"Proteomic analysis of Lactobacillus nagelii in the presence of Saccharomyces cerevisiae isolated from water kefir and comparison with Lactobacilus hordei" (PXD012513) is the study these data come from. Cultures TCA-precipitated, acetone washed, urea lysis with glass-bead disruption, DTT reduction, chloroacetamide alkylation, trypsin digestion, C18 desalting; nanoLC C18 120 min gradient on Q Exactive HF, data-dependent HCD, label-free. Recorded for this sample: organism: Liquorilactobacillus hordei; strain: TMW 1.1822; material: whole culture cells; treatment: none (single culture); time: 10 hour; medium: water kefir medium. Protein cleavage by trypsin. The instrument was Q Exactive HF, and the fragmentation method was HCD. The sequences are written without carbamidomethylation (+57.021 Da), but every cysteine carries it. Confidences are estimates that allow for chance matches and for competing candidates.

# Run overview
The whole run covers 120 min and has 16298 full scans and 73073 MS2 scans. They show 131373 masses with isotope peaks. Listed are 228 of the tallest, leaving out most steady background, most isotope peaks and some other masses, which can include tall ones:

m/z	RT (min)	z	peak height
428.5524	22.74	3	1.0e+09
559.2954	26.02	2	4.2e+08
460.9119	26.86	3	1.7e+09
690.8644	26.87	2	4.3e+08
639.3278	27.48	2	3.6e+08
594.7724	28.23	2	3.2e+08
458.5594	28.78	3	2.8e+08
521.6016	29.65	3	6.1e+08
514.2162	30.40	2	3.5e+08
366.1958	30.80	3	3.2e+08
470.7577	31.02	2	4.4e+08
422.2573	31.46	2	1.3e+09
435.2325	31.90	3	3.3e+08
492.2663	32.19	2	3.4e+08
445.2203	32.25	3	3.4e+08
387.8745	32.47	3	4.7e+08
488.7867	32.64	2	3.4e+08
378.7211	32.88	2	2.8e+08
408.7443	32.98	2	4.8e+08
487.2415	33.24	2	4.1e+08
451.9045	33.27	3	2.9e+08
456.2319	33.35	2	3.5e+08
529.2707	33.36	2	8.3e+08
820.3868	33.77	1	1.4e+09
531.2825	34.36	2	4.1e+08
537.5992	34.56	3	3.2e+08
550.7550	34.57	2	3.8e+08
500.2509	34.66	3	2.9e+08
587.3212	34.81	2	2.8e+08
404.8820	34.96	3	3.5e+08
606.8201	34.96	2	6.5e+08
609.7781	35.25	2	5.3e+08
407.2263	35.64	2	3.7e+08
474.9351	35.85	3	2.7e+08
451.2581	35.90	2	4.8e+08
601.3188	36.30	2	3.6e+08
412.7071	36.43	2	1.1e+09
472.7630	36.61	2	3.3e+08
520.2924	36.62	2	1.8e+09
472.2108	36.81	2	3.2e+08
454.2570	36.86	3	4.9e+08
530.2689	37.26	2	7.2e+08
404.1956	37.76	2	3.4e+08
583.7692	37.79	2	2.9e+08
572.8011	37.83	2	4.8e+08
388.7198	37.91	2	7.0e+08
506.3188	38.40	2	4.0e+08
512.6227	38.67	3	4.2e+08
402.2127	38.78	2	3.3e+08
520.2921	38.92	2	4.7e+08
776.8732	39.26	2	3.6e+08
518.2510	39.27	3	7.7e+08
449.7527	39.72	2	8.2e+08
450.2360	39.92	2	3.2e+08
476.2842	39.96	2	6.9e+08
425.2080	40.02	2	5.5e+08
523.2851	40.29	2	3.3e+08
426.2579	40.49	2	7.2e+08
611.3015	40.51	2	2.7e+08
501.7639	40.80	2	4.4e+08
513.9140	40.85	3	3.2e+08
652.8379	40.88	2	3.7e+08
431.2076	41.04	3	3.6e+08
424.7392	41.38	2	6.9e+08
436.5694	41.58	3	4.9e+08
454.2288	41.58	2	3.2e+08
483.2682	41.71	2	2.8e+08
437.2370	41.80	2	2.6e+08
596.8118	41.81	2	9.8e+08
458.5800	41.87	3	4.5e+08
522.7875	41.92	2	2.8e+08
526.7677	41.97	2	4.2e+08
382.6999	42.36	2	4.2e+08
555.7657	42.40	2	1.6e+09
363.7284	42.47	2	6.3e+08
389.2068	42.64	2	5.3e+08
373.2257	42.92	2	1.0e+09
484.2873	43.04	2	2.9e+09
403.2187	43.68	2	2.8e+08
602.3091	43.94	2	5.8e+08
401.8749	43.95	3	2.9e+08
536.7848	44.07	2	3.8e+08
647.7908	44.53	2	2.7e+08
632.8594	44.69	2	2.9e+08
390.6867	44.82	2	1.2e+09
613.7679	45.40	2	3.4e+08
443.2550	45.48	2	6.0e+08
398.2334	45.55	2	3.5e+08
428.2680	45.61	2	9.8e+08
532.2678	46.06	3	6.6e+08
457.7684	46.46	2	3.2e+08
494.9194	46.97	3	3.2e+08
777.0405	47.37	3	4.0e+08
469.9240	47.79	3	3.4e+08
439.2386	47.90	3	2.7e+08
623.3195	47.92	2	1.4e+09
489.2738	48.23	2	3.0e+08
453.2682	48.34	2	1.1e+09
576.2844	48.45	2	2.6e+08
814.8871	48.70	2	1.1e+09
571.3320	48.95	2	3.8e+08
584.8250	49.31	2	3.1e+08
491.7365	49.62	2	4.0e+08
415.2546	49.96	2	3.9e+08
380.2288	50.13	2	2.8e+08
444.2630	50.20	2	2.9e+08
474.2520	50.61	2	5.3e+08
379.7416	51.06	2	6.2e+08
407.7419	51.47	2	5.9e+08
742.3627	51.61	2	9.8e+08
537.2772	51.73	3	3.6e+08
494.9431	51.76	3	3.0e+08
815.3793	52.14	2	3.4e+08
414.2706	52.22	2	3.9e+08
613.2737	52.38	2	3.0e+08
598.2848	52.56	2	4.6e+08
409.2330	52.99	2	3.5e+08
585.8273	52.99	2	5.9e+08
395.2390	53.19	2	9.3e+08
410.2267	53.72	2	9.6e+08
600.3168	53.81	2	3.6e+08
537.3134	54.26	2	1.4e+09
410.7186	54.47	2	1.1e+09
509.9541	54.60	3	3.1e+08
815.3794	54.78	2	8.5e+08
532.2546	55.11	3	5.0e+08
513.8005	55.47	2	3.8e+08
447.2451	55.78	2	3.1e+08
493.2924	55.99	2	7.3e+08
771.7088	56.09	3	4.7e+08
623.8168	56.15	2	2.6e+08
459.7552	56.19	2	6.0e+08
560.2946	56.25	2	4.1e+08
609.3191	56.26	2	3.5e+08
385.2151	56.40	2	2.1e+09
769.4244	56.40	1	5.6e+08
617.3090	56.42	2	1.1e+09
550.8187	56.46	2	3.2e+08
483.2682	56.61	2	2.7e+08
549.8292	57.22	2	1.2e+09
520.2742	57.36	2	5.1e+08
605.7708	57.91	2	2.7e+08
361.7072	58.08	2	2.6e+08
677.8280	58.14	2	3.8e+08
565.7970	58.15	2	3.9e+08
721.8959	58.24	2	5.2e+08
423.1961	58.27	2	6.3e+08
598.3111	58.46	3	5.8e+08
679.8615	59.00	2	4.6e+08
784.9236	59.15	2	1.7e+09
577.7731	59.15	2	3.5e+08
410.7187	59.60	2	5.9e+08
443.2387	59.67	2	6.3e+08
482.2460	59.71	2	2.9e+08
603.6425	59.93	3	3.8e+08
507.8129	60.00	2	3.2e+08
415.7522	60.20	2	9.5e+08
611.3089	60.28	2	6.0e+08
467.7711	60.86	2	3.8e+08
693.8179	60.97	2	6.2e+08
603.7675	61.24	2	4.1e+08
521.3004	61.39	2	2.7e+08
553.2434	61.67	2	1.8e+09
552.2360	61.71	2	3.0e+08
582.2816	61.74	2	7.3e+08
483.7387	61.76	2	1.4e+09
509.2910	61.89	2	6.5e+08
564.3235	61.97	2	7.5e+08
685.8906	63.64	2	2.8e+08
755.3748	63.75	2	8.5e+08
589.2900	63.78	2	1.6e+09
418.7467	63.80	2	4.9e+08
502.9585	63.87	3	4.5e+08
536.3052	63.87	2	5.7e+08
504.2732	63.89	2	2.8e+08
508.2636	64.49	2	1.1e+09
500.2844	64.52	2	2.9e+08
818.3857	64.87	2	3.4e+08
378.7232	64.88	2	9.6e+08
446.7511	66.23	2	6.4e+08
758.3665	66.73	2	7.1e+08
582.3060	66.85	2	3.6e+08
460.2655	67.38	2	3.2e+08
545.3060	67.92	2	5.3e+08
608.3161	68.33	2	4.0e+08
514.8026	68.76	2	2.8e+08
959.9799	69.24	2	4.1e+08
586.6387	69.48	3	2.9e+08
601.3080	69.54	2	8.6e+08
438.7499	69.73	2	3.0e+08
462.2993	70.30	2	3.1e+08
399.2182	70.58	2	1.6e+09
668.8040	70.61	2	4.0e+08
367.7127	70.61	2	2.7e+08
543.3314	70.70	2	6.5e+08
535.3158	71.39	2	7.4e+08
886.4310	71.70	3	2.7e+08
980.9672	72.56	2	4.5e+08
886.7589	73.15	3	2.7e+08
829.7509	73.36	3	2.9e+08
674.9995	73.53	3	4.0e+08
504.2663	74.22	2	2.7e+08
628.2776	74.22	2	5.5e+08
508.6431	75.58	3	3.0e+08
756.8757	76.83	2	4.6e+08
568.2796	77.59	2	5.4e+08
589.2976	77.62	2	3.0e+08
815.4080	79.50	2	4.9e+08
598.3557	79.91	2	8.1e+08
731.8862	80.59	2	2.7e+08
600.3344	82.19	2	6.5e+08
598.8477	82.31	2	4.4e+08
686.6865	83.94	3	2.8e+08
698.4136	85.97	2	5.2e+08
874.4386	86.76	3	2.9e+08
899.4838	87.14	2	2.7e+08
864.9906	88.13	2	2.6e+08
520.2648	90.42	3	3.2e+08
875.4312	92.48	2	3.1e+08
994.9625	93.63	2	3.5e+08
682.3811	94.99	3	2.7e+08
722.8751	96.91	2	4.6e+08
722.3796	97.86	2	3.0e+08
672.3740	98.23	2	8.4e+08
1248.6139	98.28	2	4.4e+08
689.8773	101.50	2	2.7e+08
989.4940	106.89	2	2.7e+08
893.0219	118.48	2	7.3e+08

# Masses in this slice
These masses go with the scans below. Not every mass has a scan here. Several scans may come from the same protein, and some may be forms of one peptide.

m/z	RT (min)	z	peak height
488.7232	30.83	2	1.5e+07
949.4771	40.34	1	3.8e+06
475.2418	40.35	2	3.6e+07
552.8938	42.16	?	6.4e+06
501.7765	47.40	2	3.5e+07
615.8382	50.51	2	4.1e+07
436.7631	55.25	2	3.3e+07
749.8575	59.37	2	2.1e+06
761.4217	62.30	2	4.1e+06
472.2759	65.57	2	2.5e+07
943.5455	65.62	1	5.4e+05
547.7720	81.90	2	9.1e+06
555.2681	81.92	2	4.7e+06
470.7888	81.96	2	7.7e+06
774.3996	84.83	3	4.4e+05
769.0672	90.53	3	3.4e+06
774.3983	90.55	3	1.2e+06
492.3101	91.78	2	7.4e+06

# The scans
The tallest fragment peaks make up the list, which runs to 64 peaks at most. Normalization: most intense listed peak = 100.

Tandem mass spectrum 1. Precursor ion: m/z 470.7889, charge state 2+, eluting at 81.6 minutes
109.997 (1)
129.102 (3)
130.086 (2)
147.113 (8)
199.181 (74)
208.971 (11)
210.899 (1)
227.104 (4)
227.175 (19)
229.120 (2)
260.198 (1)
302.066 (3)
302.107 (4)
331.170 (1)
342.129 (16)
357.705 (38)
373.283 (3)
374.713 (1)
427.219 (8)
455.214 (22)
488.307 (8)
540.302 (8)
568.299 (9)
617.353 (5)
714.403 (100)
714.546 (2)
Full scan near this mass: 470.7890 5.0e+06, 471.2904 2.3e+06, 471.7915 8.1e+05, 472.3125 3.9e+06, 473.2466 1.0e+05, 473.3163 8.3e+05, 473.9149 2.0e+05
Putative peptide: IIPEDLLK (99%)
Ion assignments:
109.997 (1) "?"
129.102 (3) "y1-H2O"
130.086 (2) "y1-NH3"
147.113 (8) "y1"
199.181 (74) "a2"
208.971 (11) "?"
210.899 (1) "?"
227.104 (4) "PE internal"
227.175 (19) "b2"
229.120 (2) "DL internal"
260.198 (1) "y2"
302.066 (3) "?"
302.107 (4) "?"
331.170 (1) "?"
342.129 (16) "PED internal"
357.705 (38) "y6++"
373.283 (3) "y3"
374.713 (1) "?"
427.219 (8) "?"
455.214 (22) "IPED internal"
488.307 (8) "y4"
540.302 (8) "a5"
568.299 (9) "b5"
617.353 (5) "y5"
714.403 (100) "y6"
714.546 (2) "?"

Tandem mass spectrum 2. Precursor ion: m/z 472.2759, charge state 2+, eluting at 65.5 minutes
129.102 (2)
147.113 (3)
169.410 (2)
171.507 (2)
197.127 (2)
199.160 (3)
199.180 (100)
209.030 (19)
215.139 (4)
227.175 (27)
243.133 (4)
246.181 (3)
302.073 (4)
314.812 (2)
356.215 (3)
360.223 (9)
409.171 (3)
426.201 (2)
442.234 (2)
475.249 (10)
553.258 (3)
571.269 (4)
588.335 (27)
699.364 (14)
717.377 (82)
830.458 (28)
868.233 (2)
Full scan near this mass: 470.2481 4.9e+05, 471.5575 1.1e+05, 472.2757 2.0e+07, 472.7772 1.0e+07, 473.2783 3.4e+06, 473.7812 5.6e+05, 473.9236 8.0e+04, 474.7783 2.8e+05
Putative peptide: LLELDNVK (99%)
Ion assignments:
129.102 (2) "y1-H2O"
147.113 (3) "y1"
169.410 (2) "?"
171.507 (2) "?"
197.127 (2) "?"
199.160 (3) "?"
199.180 (100) "a2"
209.030 (19) "?"
215.139 (4) "LE-CO internal"
227.175 (27) "b2"
243.133 (4) "LE internal"
246.181 (3) "y2"
302.073 (4) "?"
314.812 (2) "?"
356.215 (3) "b3"
360.223 (9) "y3"
409.171 (3) "?"
426.201 (2) "?"
442.234 (2) "?"
475.249 (10) "y4"
553.258 (3) "?"
571.269 (4) "?"
588.335 (27) "y5"
699.364 (14) "y6-H2O"
717.377 (82) "y6"
830.458 (28) "y7"
868.233 (2) "?"

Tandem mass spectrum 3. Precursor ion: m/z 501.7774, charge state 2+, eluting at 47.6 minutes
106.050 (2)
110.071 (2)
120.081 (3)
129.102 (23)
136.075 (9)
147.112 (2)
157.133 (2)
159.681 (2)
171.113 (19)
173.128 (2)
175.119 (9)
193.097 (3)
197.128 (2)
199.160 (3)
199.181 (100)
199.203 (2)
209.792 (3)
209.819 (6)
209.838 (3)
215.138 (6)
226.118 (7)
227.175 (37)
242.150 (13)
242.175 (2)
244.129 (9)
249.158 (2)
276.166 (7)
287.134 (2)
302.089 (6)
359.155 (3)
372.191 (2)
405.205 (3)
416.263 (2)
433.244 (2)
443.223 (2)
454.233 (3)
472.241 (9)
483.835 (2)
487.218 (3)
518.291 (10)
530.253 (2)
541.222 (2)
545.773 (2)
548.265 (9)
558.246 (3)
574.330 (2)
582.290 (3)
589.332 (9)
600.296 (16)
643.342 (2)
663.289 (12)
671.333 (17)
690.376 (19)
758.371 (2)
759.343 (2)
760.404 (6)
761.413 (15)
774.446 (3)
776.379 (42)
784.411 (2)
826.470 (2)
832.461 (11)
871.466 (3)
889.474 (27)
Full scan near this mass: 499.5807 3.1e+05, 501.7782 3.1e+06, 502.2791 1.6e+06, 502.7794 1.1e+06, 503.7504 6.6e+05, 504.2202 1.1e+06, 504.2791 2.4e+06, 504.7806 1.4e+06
Putative peptide: LILDDKQAS (99%)
Ion assignments:
106.050 (2) "y1"
110.071 (2) "?"
120.081 (3) "?"
129.102 (23) "?"
136.075 (9) "?"
147.112 (2) "?"
157.133 (2) "?"
159.681 (2) "?"
171.113 (19) "?"
173.128 (2) "?"
175.119 (9) "?"
193.097 (3) "?"
197.128 (2) "?"
199.160 (3) "?"
199.181 (100) "a2"
199.203 (2) "?"
209.792 (3) "?"
209.819 (6) "?"
209.838 (3) "?"
215.138 (6) "?"
226.118 (7) "?"
227.175 (37) "b2"
242.150 (13) "?"
242.175 (2) "?"
244.129 (9) "DK internal"
249.158 (2) "?"
276.166 (7) "?"
287.134 (2) "y3-H2O"
302.089 (6) "?"
359.155 (3) "DDK internal"
372.191 (2) "DKQ internal"
405.205 (3) "?"
416.263 (2) "?"
433.244 (2) "y4"
443.223 (2) "DKQA internal"
454.233 (3) "?"
472.241 (9) "LDDK internal"
483.835 (2) "?"
487.218 (3) "DDKQ internal"
518.291 (10) "?"
530.253 (2) "y5-H2O"
541.222 (2) "?"
545.773 (2) "?"
548.265 (9) "y5"
558.246 (3) "?"
574.330 (2) "?"
582.290 (3) "?"
589.332 (9) "?"
600.296 (16) "?"
643.342 (2) "?"
663.289 (12) "y6"
671.333 (17) "?"
690.376 (19) "?"
758.371 (2) "y7-H2O"
759.343 (2) "y7-NH3"
760.404 (6) "?"
761.413 (15) "?"
774.446 (3) "?"
776.379 (42) "y7"
784.411 (2) "?"
826.470 (2) "b7"
832.461 (11) "?"
871.466 (3) "y8-H2O"
889.474 (27) "y8"

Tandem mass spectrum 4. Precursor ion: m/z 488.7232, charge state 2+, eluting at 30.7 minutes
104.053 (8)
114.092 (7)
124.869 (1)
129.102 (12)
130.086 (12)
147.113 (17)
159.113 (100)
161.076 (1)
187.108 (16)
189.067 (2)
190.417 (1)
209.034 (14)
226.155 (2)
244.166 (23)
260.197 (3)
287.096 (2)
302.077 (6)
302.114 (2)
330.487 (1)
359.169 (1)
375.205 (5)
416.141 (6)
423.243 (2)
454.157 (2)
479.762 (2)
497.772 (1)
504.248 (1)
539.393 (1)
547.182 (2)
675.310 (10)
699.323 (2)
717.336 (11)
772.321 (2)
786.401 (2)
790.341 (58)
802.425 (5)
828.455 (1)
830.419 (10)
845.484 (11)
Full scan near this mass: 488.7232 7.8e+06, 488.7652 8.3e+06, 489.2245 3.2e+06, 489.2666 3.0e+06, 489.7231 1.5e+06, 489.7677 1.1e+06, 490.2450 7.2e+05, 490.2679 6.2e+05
Putative peptide: SVDGNEMPK (99%)
Ion assignments:
104.053 (8) "immonium M"
114.092 (7) "?"
124.869 (1) "?"
129.102 (12) "y1-H2O"
130.086 (12) "y1-NH3"
147.113 (17) "y1"
159.113 (100) "a2"
161.076 (1) "?"
187.108 (16) "b2"
189.067 (2) "?"
190.417 (1) "?"
209.034 (14) "?"
226.155 (2) "y2-H2O"
244.166 (23) "y2"
260.197 (3) "?"
287.096 (2) "DGN internal"
302.077 (6) "?"
302.114 (2) "?"
330.487 (1) "?"
359.169 (1) "?"
375.205 (5) "y3"
416.141 (6) "DGNE internal"
423.243 (2) "?"
454.157 (2) "?"
479.762 (2) "?"
497.772 (1) "?"
504.248 (1) "y4"
539.393 (1) "?"
547.182 (2) "?"
675.310 (10) "y6"
699.323 (2) "?"
717.336 (11) "?"
772.321 (2) "?"
786.401 (2) "?"
790.341 (58) "y7"
802.425 (5) "?"
828.455 (1) "?"
830.419 (10) "?"
845.484 (11) "?"

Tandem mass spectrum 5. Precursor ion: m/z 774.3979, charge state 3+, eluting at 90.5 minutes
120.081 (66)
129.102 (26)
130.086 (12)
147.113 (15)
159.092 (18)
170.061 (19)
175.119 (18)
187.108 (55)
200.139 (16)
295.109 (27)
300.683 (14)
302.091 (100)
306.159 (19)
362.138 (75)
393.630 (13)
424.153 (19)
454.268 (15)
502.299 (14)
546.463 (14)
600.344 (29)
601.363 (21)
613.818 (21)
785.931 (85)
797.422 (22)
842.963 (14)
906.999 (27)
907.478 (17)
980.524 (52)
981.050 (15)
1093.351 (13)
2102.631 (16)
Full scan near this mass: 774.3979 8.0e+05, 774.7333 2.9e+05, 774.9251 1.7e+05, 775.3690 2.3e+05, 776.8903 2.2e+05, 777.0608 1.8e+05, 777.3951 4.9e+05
Putative peptide: DVM(+15.99)FEIPSRTDVSQVVINQK (90%)
Ion assignments:
120.081 (66) "immonium F"
129.102 (26) "y1-H2O"
130.086 (12) "y1-NH3"
147.113 (15) "y1"
159.092 (18) "?"
170.061 (19) "?"
175.119 (18) "?"
187.108 (55) "a2"
200.139 (16) "?"
295.109 (27) "M(+15.99)F internal"
300.683 (14) "?"
302.091 (100) "?"
306.159 (19) "?"
362.138 (75) "b3"
393.630 (13) "?"
424.153 (19) "M(+15.99)FE internal"
454.268 (15) "?"
502.299 (14) "y4"
546.463 (14) "?"
600.344 (29) "?"
601.363 (21) "y5"
613.818 (21) "?"
785.931 (85) "y14++"
797.422 (22) "?"
842.963 (14) "?"
906.999 (27) "y16++"
907.478 (17) "?"
980.524 (52) "y17++"
981.050 (15) "?"
1093.351 (13) "?"
2102.631 (16) "?"

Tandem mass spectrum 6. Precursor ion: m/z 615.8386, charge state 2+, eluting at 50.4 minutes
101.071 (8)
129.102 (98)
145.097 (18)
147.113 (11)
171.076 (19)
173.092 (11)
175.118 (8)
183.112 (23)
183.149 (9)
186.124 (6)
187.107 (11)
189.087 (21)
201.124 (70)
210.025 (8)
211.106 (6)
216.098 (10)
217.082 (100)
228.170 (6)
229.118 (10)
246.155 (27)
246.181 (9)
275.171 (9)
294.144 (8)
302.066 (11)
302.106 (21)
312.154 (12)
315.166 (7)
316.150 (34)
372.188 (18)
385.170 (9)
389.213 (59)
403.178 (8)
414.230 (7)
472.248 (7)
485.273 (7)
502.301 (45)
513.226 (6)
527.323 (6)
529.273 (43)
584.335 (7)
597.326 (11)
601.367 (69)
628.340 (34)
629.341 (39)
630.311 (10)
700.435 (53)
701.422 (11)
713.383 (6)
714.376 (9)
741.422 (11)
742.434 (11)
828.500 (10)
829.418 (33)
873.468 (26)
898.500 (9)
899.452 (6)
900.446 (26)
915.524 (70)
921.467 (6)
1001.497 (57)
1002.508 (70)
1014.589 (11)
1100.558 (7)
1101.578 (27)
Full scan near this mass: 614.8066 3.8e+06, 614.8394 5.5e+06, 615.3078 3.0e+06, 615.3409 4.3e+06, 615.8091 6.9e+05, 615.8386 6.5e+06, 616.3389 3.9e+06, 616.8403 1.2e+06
Against scan 5, the neutral mass is about 1090.51 Da lighter. The peaks in common include that scan's y1, y4 and y5.
Putative peptide: TDVSQVVINQK (99%)
Ion assignments:
101.071 (8) "immonium Q"
129.102 (98) "y1-H2O"
145.097 (18) "?"
147.113 (11) "y1"
171.076 (19) "?"
173.092 (11) "?"
175.118 (8) "?"
183.112 (23) "?"
183.149 (9) "?"
186.124 (6) "?"
187.107 (11) "?"
189.087 (21) "a2"
201.124 (70) "?"
210.025 (8) "?"
211.106 (6) "?"
216.098 (10) "?"
217.082 (100) "b2"
228.170 (6) "?"
229.118 (10) "?"
246.155 (27) "?"
246.181 (9) "?"
275.171 (9) "y2"
294.144 (8) "?"
302.066 (11) "?"
302.106 (21) "?"
312.154 (12) "?"
315.166 (7) "VSQ internal"
316.150 (34) "b3"
372.188 (18) "y3-NH3"
385.170 (9) "b4-H2O"
389.213 (59) "y3"
403.178 (8) "b4"
414.230 (7) "?"
472.248 (7) "?"
485.273 (7) "y4-NH3"
502.301 (45) "y4"
513.226 (6) "b5-H2O"
527.323 (6) "?"
529.273 (43) "?"
584.335 (7) "y5-NH3"
597.326 (11) "?"
601.367 (69) "y5"
628.340 (34) "?"
629.341 (39) "?"
630.311 (10) "b6"
700.435 (53) "y6"
701.422 (11) "?"
713.383 (6) "?"
714.376 (9) "?"
741.422 (11) "?"
742.434 (11) "?"
828.500 (10) "y7"
829.418 (33) "?"
873.468 (26) "?"
898.500 (9) "y8-NH3"
899.452 (6) "?"
900.446 (26) "?"
915.524 (70) "y8"
921.467 (6) "?"
1001.497 (57) "?"
1002.508 (70) "?"
1014.589 (11) "y9"
1100.558 (7) "?"
1101.578 (27) "?"
Probable second peptide in the scan: KVEMIVGPEAR (2+, m/z 614.84): 175.118 y1 | 228.170 b2 | 246.155 y2 | 472.248 y4 | 529.273 y5 | 628.340 y6 | 741.422 y7

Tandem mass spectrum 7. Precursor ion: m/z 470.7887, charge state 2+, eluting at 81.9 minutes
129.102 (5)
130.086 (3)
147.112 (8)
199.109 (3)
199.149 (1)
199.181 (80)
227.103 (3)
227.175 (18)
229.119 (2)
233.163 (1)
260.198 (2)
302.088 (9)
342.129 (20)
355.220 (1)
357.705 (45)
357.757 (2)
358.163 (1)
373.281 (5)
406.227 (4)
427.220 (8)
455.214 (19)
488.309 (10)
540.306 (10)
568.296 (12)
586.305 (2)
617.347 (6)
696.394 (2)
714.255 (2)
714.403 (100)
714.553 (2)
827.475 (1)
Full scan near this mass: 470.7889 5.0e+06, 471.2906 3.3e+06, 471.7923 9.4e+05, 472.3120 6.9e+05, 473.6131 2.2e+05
The same precursor as scan 1 and at about the same time. The peaks in common include that scan's b5, y1, y2, y3, y4, y5, y6 and y6++.
Putative peptide: IIPEDLLK (99%)
Ion assignments:
129.102 (5) "y1-H2O"
130.086 (3) "y1-NH3"
147.112 (8) "y1"
199.109 (3) "PE-CO internal"
199.149 (1) "?"
199.181 (80) "a2"
227.103 (3) "PE internal"
227.175 (18) "b2"
229.119 (2) "DL internal"
233.163 (1) "?"
260.198 (2) "y2"
302.088 (9) "?"
342.129 (20) "PED internal"
355.220 (1) "?"
357.705 (45) "y6++"
357.757 (2) "?"
358.163 (1) "EDL internal"
373.281 (5) "y3"
406.227 (4) "?"
427.220 (8) "?"
455.214 (19) "IPED internal"
488.309 (10) "y4"
540.306 (10) "a5"
568.296 (12) "b5"
586.305 (2) "?"
617.347 (6) "y5"
696.394 (2) "y6-H2O"
714.255 (2) "?"
714.403 (100) "y6"
714.553 (2) "?"
827.475 (1) "y7"

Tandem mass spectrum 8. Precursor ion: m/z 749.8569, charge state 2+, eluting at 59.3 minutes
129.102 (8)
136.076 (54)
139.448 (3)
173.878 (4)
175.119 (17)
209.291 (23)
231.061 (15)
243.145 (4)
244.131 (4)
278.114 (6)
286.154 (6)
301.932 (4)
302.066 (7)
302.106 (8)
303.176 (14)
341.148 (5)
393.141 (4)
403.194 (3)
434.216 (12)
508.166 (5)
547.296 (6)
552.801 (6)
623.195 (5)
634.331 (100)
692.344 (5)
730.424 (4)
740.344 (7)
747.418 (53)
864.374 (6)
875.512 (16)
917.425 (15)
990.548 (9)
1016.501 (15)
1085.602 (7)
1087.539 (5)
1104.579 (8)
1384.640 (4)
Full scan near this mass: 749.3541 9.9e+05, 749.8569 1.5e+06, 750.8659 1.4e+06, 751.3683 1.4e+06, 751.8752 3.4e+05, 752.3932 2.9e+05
Putative peptide: DDYNDKISLMQR as its M+1 isotope (99%)
Ion assignments:
129.102 (8) "?"
136.076 (54) "immonium Y"
139.448 (3) "?"
173.878 (4) "?"
175.119 (17) "y1"
209.291 (23) "?"
231.061 (15) "b2"
243.145 (4) "?"
244.131 (4) "DK internal"
278.114 (6) "YN internal"
286.154 (6) "y2-NH3"
301.932 (4) "?"
302.066 (7) "?"
302.106 (8) "?"
303.176 (14) "y2"
341.148 (5) "?"
393.141 (4) "DYN internal"
403.194 (3) "?"
434.216 (12) "y3"
508.166 (5) "b4"
547.296 (6) "y4"
552.801 (6) "y9++"
623.195 (5) "b5"
634.331 (100) "y5"
692.344 (5) "?"
730.424 (4) "?"
740.344 (7) "parent-H2O++"
747.418 (53) "y6"
864.374 (6) "b7"
875.512 (16) "y7"
917.425 (15) "?"
990.548 (9) "y8"
1016.501 (15) "?"
1085.602 (7) "?"
1087.539 (5) "y9-NH3"
1104.579 (8) "y9"
1384.640 (4) "?"

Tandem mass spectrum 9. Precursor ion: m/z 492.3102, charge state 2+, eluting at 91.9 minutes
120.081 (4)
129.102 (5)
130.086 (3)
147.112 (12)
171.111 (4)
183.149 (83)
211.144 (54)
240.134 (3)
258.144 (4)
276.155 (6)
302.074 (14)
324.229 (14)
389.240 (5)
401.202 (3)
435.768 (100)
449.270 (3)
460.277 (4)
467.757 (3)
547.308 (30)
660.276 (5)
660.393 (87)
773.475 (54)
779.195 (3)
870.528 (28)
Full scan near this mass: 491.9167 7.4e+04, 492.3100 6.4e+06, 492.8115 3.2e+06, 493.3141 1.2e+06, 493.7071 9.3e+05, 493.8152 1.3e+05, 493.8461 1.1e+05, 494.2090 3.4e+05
Putative peptide: LPILSALEK (99%)
Ion assignments:
120.081 (4) "?"
129.102 (5) "y1-H2O"
130.086 (3) "y1-NH3"
147.112 (12) "y1"
171.111 (4) "?"
183.149 (83) "a2"
211.144 (54) "b2"
240.134 (3) "?"
258.144 (4) "y2-H2O"
276.155 (6) "y2"
302.074 (14) "?"
324.229 (14) "b3"
389.240 (5) "y3"
401.202 (3) "SALE internal"
435.768 (100) "y8++"
449.270 (3) "?"
460.277 (4) "y4"
467.757 (3) "?"
547.308 (30) "y5"
660.276 (5) "?"
660.393 (87) "y6"
773.475 (54) "y7"
779.195 (3) "?"
870.528 (28) "y8"

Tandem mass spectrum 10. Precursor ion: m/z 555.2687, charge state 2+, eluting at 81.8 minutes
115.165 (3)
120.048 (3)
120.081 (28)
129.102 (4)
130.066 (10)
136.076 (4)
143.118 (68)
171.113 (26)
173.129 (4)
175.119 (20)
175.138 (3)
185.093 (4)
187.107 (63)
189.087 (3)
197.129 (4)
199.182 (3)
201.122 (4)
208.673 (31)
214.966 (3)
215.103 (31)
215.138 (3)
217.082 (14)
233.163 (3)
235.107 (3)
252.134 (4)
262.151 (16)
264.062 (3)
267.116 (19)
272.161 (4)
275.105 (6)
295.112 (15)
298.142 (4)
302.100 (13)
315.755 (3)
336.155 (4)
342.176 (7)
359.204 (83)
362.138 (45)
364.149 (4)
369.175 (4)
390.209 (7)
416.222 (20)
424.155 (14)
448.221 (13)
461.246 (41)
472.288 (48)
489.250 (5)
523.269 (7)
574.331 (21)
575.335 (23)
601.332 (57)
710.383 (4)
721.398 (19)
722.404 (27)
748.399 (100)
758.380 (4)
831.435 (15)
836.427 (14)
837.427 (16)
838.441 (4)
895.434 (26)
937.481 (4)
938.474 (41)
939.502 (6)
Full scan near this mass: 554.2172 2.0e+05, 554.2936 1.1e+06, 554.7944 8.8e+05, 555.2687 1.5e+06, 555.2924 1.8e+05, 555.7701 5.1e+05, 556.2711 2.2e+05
Putative peptide: DVM(+15.99)FEIPSR (99%)
Ion assignments:
115.165 (3) "?"
120.048 (3) "?"
120.081 (28) "immonium F"
129.102 (4) "?"
130.066 (10) "?"
136.076 (4) "?"
143.118 (68) "?"
171.113 (26) "?"
173.129 (4) "?"
175.119 (20) "y1"
175.138 (3) "?"
185.093 (4) "PS internal"
187.107 (63) "a2"
189.087 (3) "?"
197.129 (4) "?"
199.182 (3) "?"
201.122 (4) "?"
208.673 (31) "?"
214.966 (3) "?"
215.103 (31) "b2"
215.138 (3) "?"
217.082 (14) "?"
233.163 (3) "?"
235.107 (3) "?"
252.134 (4) "?"
262.151 (16) "y2"
264.062 (3) "?"
267.116 (19) "M(+15.99)F-CO internal"
272.161 (4) "?"
275.105 (6) "?"
295.112 (15) "M(+15.99)F internal"
298.142 (4) "b3-CH4SO"
302.100 (13) "?"
315.755 (3) "?"
336.155 (4) "?"
342.176 (7) "y3-NH3"
359.204 (83) "y3"
362.138 (45) "b3"
364.149 (4) "?"
369.175 (4) "?"
390.209 (7) "?"
416.222 (20) "y7-CH4SO++"
424.155 (14) "M(+15.99)FE internal"
448.221 (13) "y7++"
461.246 (41) "?"
472.288 (48) "y4"
489.250 (5) "?"
523.269 (7) "parent-CH4SO++"
574.331 (21) "?"
575.335 (23) "?"
601.332 (57) "y5"
710.383 (4) "?"
721.398 (19) "?"
722.404 (27) "?"
748.399 (100) "y6"
758.380 (4) "?"
831.435 (15) "y7-CH4SO"
836.427 (14) "?"
837.427 (16) "?"
838.441 (4) "?"
895.434 (26) "y7"
937.481 (4) "?"
938.474 (41) "?"
939.502 (6) "?"
Probable second peptide in the scan: GITDFLAQSR (2+, m/z 554.29): 171.113 b2 | 272.161 b3 | 390.209 y3 | 461.246 y4 | 574.331 y5 | 721.398 y6 | 836.427 y7

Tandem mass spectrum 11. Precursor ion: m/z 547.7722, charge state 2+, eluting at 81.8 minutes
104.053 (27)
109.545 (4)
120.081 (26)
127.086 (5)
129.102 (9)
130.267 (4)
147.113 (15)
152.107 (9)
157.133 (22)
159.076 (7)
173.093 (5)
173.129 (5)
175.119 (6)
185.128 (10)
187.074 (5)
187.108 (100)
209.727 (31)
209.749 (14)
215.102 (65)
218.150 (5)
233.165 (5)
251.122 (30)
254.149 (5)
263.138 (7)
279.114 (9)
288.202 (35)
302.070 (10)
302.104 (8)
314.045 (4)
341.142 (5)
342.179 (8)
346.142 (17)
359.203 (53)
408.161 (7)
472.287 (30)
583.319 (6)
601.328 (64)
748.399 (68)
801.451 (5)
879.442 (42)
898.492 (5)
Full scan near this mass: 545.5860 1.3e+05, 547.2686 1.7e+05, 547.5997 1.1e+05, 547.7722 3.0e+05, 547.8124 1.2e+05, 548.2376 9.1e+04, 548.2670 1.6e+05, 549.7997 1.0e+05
Putative peptide: DVMFEIPSR as its M+1 isotope (99%)
Ion assignments:
104.053 (27) "immonium M"
109.545 (4) "?"
120.081 (26) "immonium F"
127.086 (5) "?"
129.102 (9) "?"
130.267 (4) "?"
147.113 (15) "?"
152.107 (9) "?"
157.133 (22) "?"
159.076 (7) "?"
173.093 (5) "?"
173.129 (5) "?"
175.119 (6) "y1"
185.128 (10) "?"
187.074 (5) "?"
187.108 (100) "a2"
209.727 (31) "?"
209.749 (14) "?"
215.102 (65) "b2"
218.150 (5) "?"
233.165 (5) "?"
251.122 (30) "MF-CO internal"
254.149 (5) "?"
263.138 (7) "?"
279.114 (9) "MF internal"
288.202 (35) "?"
302.070 (10) "?"
302.104 (8) "?"
314.045 (4) "?"
341.142 (5) "?"
342.179 (8) "y3-NH3"
346.142 (17) "b3"
359.203 (53) "y3"
408.161 (7) "MFE internal"
472.287 (30) "y4"
583.319 (6) "y5-H2O"
601.328 (64) "y5"
748.399 (68) "y6"
801.451 (5) "?"
879.442 (42) "y7"
898.492 (5) "?"

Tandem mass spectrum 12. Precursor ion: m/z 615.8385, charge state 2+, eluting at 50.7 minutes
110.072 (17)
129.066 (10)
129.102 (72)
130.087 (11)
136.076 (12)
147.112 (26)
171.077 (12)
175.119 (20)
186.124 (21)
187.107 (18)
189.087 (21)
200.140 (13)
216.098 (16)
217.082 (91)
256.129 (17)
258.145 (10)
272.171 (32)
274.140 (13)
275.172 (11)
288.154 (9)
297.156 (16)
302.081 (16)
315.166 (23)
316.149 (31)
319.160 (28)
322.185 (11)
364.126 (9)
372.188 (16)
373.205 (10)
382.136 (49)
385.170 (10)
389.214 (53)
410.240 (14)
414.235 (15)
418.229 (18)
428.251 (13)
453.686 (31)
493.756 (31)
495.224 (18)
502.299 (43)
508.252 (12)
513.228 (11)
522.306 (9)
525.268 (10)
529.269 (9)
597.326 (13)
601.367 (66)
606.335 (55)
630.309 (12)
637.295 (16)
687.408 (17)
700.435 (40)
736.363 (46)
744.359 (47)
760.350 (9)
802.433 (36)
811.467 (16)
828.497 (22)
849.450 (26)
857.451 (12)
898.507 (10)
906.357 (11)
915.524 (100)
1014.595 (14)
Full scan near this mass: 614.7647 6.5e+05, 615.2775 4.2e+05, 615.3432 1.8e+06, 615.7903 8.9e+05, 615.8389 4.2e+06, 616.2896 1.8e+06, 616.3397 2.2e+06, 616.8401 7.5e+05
Same precursor as scan 6 and at about the same time. Shared peaks include scan 6's y2, y3, y4, y5, y6, y7, y8 and y9.
Putative peptide: TDVSQVVINQK (99%)
Ion assignments:
110.072 (17) "?"
129.066 (10) "?"
129.102 (72) "y1-H2O"
130.087 (11) "y1-NH3"
136.076 (12) "?"
147.112 (26) "y1"
171.077 (12) "?"
175.119 (20) "?"
186.124 (21) "?"
187.107 (18) "VS internal"
189.087 (21) "a2"
200.140 (13) "?"
216.098 (16) "SQ internal"
217.082 (91) "b2"
256.129 (17) "?"
258.145 (10) "y2-NH3"
272.171 (32) "?"
274.140 (13) "?"
275.172 (11) "y2"
288.154 (9) "a3"
297.156 (16) "VSQ-H2O internal"
302.081 (16) "?"
315.166 (23) "VSQ internal"
316.149 (31) "b3"
319.160 (28) "?"
322.185 (11) "?"
364.126 (9) "?"
372.188 (16) "y3-NH3"
373.205 (10) "?"
382.136 (49) "?"
385.170 (10) "b4-H2O"
389.214 (53) "y3"
410.240 (14) "?"
414.235 (15) "VSQV internal"
418.229 (18) "?"
428.251 (13) "?"
453.686 (31) "?"
493.756 (31) "?"
495.224 (18) "?"
502.299 (43) "y4"
508.252 (12) "?"
513.228 (11) "b5-H2O"
522.306 (9) "?"
525.268 (10) "?"
529.269 (9) "?"
597.326 (13) "?"
601.367 (66) "y5"
606.335 (55) "?"
630.309 (12) "b6"
637.295 (16) "?"
687.408 (17) "?"
700.435 (40) "y6"
736.363 (46) "?"
744.359 (47) "?"
760.350 (9) "?"
802.433 (36) "?"
811.467 (16) "y7-NH3"
828.497 (22) "y7"
849.450 (26) "?"
857.451 (12) "?"
898.507 (10) "y8-NH3"
906.357 (11) "?"
915.524 (100) "y8"
1014.595 (14) "y9"

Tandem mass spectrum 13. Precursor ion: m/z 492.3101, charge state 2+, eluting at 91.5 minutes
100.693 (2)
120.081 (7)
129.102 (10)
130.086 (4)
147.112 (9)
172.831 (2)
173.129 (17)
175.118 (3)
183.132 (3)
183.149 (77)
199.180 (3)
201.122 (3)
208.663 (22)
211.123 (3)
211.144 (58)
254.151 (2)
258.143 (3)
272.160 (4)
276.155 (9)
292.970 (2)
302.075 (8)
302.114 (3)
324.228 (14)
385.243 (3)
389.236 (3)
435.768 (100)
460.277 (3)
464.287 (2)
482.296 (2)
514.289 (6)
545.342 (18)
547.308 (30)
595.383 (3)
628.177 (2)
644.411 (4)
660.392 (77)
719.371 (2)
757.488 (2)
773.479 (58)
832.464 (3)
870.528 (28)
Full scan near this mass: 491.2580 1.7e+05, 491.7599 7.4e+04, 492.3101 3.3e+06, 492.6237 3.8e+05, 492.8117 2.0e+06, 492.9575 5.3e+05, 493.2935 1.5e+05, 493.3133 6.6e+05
Same precursor as scan 9 and at about the same time. Shared peaks include scan 9's y2, y3, y4, y5, y6, y7, y8 and y8++.
Putative peptide: LPILSALEK (99%)
Ion assignments:
100.693 (2) "?"
120.081 (7) "?"
129.102 (10) "y1-H2O"
130.086 (4) "y1-NH3"
147.112 (9) "y1"
172.831 (2) "?"
173.129 (17) "LS-CO internal"
175.118 (3) "?"
183.132 (3) "?"
183.149 (77) "a2"
199.180 (3) "?"
201.122 (3) "LS internal"
208.663 (22) "?"
211.123 (3) "?"
211.144 (58) "b2"
254.151 (2) "LSA-H2O internal"
258.143 (3) "y2-H2O"
272.160 (4) "LSA internal"
276.155 (9) "y2"
292.970 (2) "?"
302.075 (8) "?"
302.114 (3) "?"
324.228 (14) "b3"
385.243 (3) "ILSA internal"
389.236 (3) "y3"
435.768 (100) "y8++"
460.277 (3) "y4"
464.287 (2) "?"
482.296 (2) "PILSA internal"
514.289 (6) "?"
545.342 (18) "?"
547.308 (30) "y5"
595.383 (3) "b6"
628.177 (2) "?"
644.411 (4) "?"
660.392 (77) "y6"
719.371 (2) "?"
757.488 (2) "?"
773.479 (58) "y7"
832.464 (3) "?"
870.528 (28) "y8"

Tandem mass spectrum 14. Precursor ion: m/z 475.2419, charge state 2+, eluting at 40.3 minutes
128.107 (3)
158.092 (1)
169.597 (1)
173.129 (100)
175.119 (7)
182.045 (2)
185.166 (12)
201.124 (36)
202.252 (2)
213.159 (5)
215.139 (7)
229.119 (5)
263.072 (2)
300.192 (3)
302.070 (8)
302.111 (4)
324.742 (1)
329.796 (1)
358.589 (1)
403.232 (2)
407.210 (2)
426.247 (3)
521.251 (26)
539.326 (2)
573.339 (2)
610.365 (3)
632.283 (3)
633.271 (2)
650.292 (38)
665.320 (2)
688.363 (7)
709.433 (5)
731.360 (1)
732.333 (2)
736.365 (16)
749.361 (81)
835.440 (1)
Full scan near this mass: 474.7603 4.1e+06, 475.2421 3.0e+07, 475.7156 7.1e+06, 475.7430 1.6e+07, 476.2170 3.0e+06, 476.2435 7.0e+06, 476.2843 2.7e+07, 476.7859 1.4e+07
Putative peptide: SIVENTMR (99%)
Ion assignments:
128.107 (3) "?"
158.092 (1) "y1-NH3"
169.597 (1) "?"
173.129 (100) "a2"
175.119 (7) "y1"
182.045 (2) "?"
185.166 (12) "IV-CO internal"
201.124 (36) "b2"
202.252 (2) "?"
213.159 (5) "IV internal"
215.139 (7) "?"
229.119 (5) "VE internal"
263.072 (2) "?"
300.192 (3) "b3"
302.070 (8) "?"
302.111 (4) "?"
324.742 (1) "?"
329.796 (1) "?"
358.589 (1) "?"
403.232 (2) "?"
407.210 (2) "y3"
426.247 (3) "?"
521.251 (26) "y4"
539.326 (2) "?"
573.339 (2) "?"
610.365 (3) "?"
632.283 (3) "y5-H2O"
633.271 (2) "y5-NH3"
650.292 (38) "y5"
665.320 (2) "?"
688.363 (7) "?"
709.433 (5) "?"
731.360 (1) "?"
732.333 (2) "y6-NH3"
736.365 (16) "?"
749.361 (81) "y6"
835.440 (1) "?"

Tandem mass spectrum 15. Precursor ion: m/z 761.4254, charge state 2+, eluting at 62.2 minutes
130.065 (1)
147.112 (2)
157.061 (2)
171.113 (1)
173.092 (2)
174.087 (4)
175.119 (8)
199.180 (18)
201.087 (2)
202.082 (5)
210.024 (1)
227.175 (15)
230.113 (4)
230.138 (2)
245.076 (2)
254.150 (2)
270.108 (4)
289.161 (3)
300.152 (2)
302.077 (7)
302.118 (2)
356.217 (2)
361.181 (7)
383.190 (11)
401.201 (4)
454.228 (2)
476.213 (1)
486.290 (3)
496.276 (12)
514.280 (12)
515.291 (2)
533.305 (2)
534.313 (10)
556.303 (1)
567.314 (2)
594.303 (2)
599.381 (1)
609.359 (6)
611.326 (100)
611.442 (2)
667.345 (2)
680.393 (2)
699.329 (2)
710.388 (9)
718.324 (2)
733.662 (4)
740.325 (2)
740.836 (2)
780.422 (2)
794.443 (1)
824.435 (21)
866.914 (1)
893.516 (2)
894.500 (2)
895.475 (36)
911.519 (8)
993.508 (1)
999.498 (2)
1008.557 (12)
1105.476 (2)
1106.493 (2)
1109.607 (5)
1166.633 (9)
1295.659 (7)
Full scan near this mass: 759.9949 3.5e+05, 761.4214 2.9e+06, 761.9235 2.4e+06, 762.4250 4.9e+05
Putative peptide: ILEGTIANVPPQGGR (99%)
Ion assignments:
130.065 (1) "?"
147.112 (2) "?"
157.061 (2) "?"
171.113 (1) "?"
173.092 (2) "?"
174.087 (4) "?"
175.119 (8) "y1"
199.180 (18) "a2"
201.087 (2) "?"
202.082 (5) "?"
210.024 (1) "?"
227.175 (15) "b2"
230.113 (4) "?"
230.138 (2) "?"
245.076 (2) "?"
254.150 (2) "?"
270.108 (4) "?"
289.161 (3) "y3"
300.152 (2) "LEG internal"
302.077 (7) "?"
302.118 (2) "?"
356.217 (2) "b3"
361.181 (7) "?"
383.190 (11) "?"
401.201 (4) "LEGT internal"
454.228 (2) "?"
476.213 (1) "?"
486.290 (3) "a5"
496.276 (12) "b5-H2O"
514.280 (12) "b5"
515.291 (2) "?"
533.305 (2) "?"
534.313 (10) "?"
556.303 (1) "?"
567.314 (2) "?"
594.303 (2) "y6-NH3"
599.381 (1) "?"
609.359 (6) "b6-H2O"
611.326 (100) "y6"
611.442 (2) "?"
667.345 (2) "?"
680.393 (2) "b7-H2O"
699.329 (2) "?"
710.388 (9) "y7"
718.324 (2) "?"
733.662 (4) "?"
740.325 (2) "?"
740.836 (2) "?"
780.422 (2) "?"
794.443 (1) "b8-H2O"
824.435 (21) "y8"
866.914 (1) "?"
893.516 (2) "b9-H2O"
894.500 (2) "b9-NH3"
895.475 (36) "y9"
911.519 (8) "b9"
993.508 (1) "?"
999.498 (2) "?"
1008.557 (12) "b10"
1105.476 (2) "?"
1106.493 (2) "?"
1109.607 (5) "y11"
1166.633 (9) "y12"
1295.659 (7) "y13"

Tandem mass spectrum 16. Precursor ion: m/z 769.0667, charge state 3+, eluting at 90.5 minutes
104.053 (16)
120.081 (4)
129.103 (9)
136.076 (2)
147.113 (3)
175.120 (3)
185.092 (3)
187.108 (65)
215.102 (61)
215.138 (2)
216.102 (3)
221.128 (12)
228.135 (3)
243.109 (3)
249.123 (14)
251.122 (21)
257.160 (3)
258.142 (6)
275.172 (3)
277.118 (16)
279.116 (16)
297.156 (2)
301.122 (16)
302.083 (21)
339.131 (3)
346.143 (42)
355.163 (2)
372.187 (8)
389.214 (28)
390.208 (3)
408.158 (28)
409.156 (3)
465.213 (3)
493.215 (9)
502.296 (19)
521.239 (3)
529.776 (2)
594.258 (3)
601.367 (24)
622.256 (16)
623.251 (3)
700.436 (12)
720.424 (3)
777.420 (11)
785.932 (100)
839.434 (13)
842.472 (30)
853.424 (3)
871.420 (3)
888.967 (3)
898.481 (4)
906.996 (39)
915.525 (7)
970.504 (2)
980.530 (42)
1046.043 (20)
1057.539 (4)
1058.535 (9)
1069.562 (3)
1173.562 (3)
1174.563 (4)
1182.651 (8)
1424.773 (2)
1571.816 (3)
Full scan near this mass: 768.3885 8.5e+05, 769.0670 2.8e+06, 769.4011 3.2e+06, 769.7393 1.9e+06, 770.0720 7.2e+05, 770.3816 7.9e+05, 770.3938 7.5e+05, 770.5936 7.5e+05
Compared with scan 5, this peptide measures about 15.99 Da lighter. Shared peaks include scan 5's y1, y4, y5, y14++, y16++ and y17++. Moved by the same mass: scan 5's b3 to 346.143.
Putative peptide: DVMFEIPSRTDVSQVVINQK (99%)
Ion assignments:
104.053 (16) "immonium M"
120.081 (4) "immonium F"
129.103 (9) "y1-H2O"
136.076 (2) "?"
147.113 (3) "y1"
175.120 (3) "?"
185.092 (3) "PS internal"
187.108 (65) "a2"
215.102 (61) "b2"
215.138 (2) "?"
216.102 (3) "?"
221.128 (12) "?"
228.135 (3) "QV internal"
243.109 (3) "NQ internal"
249.123 (14) "FE-CO internal"
251.122 (21) "MF-CO internal"
257.160 (3) "y2-H2O"
258.142 (6) "y2-NH3"
275.172 (3) "y2"
277.118 (16) "FE internal"
279.116 (16) "MF internal"
297.156 (2) "?"
301.122 (16) "?"
302.083 (21) "?"
339.131 (3) "?"
346.143 (42) "b3"
355.163 (2) "?"
372.187 (8) "y3-NH3"
389.214 (28) "y3"
390.208 (3) "?"
408.158 (28) "MFE internal"
409.156 (3) "?"
465.213 (3) "a4"
493.215 (9) "b4"
502.296 (19) "y4"
521.239 (3) "MFEI internal"
529.776 (2) "?"
594.258 (3) "a5"
601.367 (24) "y5"
622.256 (16) "b5"
623.251 (3) "?"
700.436 (12) "y6"
720.424 (3) "?"
777.420 (11) "y14-NH3++"
785.932 (100) "y14++"
839.434 (13) "?"
842.472 (30) "y15++"
853.424 (3) "?"
871.420 (3) "?"
888.967 (3) "?"
898.481 (4) "y16-NH3++"
906.996 (39) "y16++"
915.525 (7) "y8"
970.504 (2) "?"
980.530 (42) "y17++"
1046.043 (20) "y18++"
1057.539 (4) "?"
1058.535 (9) "?"
1069.562 (3) "?"
1173.562 (3) "?"
1174.563 (4) "?"
1182.651 (8) "?"
1424.773 (2) "?"
1571.816 (3) "?"

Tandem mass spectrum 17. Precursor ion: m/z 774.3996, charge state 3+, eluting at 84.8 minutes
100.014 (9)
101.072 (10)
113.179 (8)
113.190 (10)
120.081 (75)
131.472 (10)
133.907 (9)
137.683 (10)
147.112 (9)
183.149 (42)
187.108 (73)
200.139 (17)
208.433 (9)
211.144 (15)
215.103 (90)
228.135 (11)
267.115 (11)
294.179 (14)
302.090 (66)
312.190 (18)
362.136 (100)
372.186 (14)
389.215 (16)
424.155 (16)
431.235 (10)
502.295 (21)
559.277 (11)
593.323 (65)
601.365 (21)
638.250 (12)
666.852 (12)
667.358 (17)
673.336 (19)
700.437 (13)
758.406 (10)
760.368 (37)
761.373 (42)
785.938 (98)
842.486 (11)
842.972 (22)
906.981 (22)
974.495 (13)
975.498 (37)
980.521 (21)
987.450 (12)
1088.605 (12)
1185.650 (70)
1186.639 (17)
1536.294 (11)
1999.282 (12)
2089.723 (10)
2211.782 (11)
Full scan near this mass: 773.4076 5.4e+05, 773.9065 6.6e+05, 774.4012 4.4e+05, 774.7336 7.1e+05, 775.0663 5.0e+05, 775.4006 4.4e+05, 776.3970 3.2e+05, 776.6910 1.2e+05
Same precursor as scan 5, but 6 min earlier. Shared peaks include scan 5's b3, y1, y4, y5, y14++, y16++ and y17++.
Putative peptide: DVM(+15.99)FEIPSRTDVSQVVINQK (99%)
Ion assignments:
100.014 (9) "?"
101.072 (10) "immonium Q"
113.179 (8) "?"
113.190 (10) "?"
120.081 (75) "immonium F"
131.472 (10) "?"
133.907 (9) "?"
137.683 (10) "?"
147.112 (9) "y1"
183.149 (42) "IP-CO internal"
187.108 (73) "a2"
200.139 (17) "QV-CO internal"
208.433 (9) "?"
211.144 (15) "IP internal"
215.103 (90) "b2"
228.135 (11) "QV internal"
267.115 (11) "?"
294.179 (14) "?"
302.090 (66) "?"
312.190 (18) "?"
362.136 (100) "b3"
372.186 (14) "y3-NH3"
389.215 (16) "y3"
424.155 (16) "M(+15.99)FE internal"
431.235 (10) "?"
502.295 (21) "y4"
559.277 (11) "?"
593.323 (65) "?"
601.365 (21) "y5"
638.250 (12) "b5"
666.852 (12) "?"
667.358 (17) "?"
673.336 (19) "?"
700.437 (13) "y6"
758.406 (10) "?"
760.368 (37) "?"
761.373 (42) "?"
785.938 (98) "y14++"
842.486 (11) "y15++"
842.972 (22) "?"
906.981 (22) "y16++"
974.495 (13) "?"
975.498 (37) "?"
980.521 (21) "y17++"
987.450 (12) "?"
1088.605 (12) "?"
1185.650 (70) "?"
1186.639 (17) "?"
1536.294 (11) "?"
1999.282 (12) "?"
2089.723 (10) "?"
2211.782 (11) "?"

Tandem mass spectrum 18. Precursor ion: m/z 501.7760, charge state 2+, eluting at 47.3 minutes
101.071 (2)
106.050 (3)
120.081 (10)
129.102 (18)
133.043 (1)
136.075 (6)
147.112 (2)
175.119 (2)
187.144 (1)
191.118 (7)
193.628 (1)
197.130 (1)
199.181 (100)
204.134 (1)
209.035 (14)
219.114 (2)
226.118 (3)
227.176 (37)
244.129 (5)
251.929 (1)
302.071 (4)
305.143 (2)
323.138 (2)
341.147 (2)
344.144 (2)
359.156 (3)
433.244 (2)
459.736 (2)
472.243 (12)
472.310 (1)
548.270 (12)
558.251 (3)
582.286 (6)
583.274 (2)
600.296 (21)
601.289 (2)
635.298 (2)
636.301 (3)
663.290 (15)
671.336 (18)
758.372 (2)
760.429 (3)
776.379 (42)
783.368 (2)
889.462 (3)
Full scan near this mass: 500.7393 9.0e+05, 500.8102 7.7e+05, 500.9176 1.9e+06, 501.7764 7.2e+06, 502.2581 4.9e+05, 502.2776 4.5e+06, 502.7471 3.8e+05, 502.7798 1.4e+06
Same precursor as scan 3 and at about the same time. Recurring here: that scan's b2, y1, y4, y5, y6, y7 and y8.
Putative peptide: LILDDKQAS (99%)
Ion assignments:
101.071 (2) "immonium Q"
106.050 (3) "y1"
120.081 (10) "?"
129.102 (18) "?"
133.043 (1) "?"
136.075 (6) "?"
147.112 (2) "?"
175.119 (2) "?"
187.144 (1) "?"
191.118 (7) "?"
193.628 (1) "?"
197.130 (1) "?"
199.181 (100) "a2"
204.134 (1) "?"
209.035 (14) "?"
219.114 (2) "?"
226.118 (3) "?"
227.176 (37) "b2"
244.129 (5) "DK internal"
251.929 (1) "?"
302.071 (4) "?"
305.143 (2) "y3"
323.138 (2) "?"
341.147 (2) "?"
344.144 (2) "LDD internal"
359.156 (3) "DDK internal"
433.244 (2) "y4"
459.736 (2) "?"
472.243 (12) "LDDK internal"
472.310 (1) "?"
548.270 (12) "y5"
558.251 (3) "?"
582.286 (6) "?"
583.274 (2) "?"
600.296 (21) "?"
601.289 (2) "?"
635.298 (2) "?"
636.301 (3) "?"
663.290 (15) "y6"
671.336 (18) "?"
758.372 (2) "y7-H2O"
760.429 (3) "?"
776.379 (42) "y7"
783.368 (2) "?"
889.462 (3) "y8"

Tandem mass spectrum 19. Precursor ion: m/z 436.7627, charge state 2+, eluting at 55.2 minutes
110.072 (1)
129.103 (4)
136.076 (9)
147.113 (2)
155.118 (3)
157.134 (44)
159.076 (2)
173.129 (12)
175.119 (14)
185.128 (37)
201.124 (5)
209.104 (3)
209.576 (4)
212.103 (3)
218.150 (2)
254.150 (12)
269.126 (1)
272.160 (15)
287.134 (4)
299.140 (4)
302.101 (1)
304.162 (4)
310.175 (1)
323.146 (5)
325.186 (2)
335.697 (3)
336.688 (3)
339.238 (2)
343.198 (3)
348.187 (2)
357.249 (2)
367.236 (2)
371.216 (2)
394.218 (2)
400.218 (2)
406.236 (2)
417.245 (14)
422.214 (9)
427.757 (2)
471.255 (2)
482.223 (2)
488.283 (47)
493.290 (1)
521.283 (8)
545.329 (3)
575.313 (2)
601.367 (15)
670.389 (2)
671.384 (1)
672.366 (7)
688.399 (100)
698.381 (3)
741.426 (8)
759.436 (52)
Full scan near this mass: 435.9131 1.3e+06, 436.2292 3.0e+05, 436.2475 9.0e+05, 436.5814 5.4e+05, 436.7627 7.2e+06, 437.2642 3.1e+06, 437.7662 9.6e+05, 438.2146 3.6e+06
Putative peptide: IASLAIER (99%)
Ion assignments:
110.072 (1) "?"
129.103 (4) "?"
136.076 (9) "?"
147.113 (2) "?"
155.118 (3) "?"
157.134 (44) "a2"
159.076 (2) "AS internal"
173.129 (12) "SL-CO internal"
175.119 (14) "y1"
185.128 (37) "b2"
201.124 (5) "SL internal"
209.104 (3) "?"
209.576 (4) "?"
212.103 (3) "?"
218.150 (2) "?"
254.150 (12) "b3-H2O"
269.126 (1) "?"
272.160 (15) "b3"
287.134 (4) "y2-NH3"
299.140 (4) "?"
302.101 (1) "?"
304.162 (4) "y2"
310.175 (1) "?"
323.146 (5) "?"
325.186 (2) "?"
335.697 (3) "y6-H2O++"
336.688 (3) "?"
339.238 (2) "?"
343.198 (3) "ASLA internal"
348.187 (2) "?"
357.249 (2) "?"
367.236 (2) "b4-H2O"
371.216 (2) "y7-H2O++"
394.218 (2) "?"
400.218 (2) "y3-NH3"
406.236 (2) "?"
417.245 (14) "y3"
422.214 (9) "?"
427.757 (2) "parent-H2O++"
471.255 (2) "y4-NH3"
482.223 (2) "?"
488.283 (47) "y4"
493.290 (1) "?"
521.283 (8) "?"
545.329 (3) "?"
575.313 (2) "?"
601.367 (15) "y5"
670.389 (2) "y6-H2O"
671.384 (1) "?"
672.366 (7) "?"
688.399 (100) "y6"
698.381 (3) "?"
741.426 (8) "y7-H2O"
759.436 (52) "y7"
Probable second peptide in the scan: AHNVVIPNLNSK (3+, m/z 435.91): 147.113 y1 | 209.104 b2 | 323.146 b3 | 348.187 y3 | 422.214 b4 | 521.283 b5 | 575.313 y5 | 672.366 y6

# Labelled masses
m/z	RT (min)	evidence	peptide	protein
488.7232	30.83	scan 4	SVDGNEMPK	clpX
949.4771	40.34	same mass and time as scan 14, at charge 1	SIVENTMR	clpX
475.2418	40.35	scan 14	SIVENTMR	clpX
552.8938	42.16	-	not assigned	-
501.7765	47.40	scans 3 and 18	LILDDKQAS	clpX
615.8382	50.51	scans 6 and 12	TDVSQVVINQK	clpX
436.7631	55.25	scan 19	IASLAIER	clpX
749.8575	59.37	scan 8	DDYNDKISLMQR as its M+1 isotope	clpX
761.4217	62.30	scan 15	ILEGTIANVPPQGGR	clpX
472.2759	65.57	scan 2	LLELDNVK	clpX
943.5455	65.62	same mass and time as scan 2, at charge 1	LLELDNVK	clpX
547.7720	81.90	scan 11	DVMFEIPSR as its M+1 isotope	clpX
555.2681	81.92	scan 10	DVM(+15.99)FEIPSR	clpX
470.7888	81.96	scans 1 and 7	IIPEDLLK	clpX
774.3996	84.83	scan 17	DVM(+15.99)FEIPSRTDVSQVVINQK	clpX
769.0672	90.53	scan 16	DVMFEIPSRTDVSQVVINQK	clpX
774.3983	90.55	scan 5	DVM(+15.99)FEIPSRTDVSQVVINQK	clpX
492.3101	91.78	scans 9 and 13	LPILSALEK	clpX

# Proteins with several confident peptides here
- Scans 1, 2, 3, 4, 5, 6, 7, 8, 9, 10, 11, 12, 13, 14, 15, 16, 17, 18 and 19: 12 peptides of ATP-dependent Clp protease ATP-binding subunit ClpX (clpX, A0A3Q8CM39, Liquorilactobacillus hordei). These scans cover residues 213-227, 274-293, 304-312, 336-343, 354-361 and 370-415 of its 415 residues.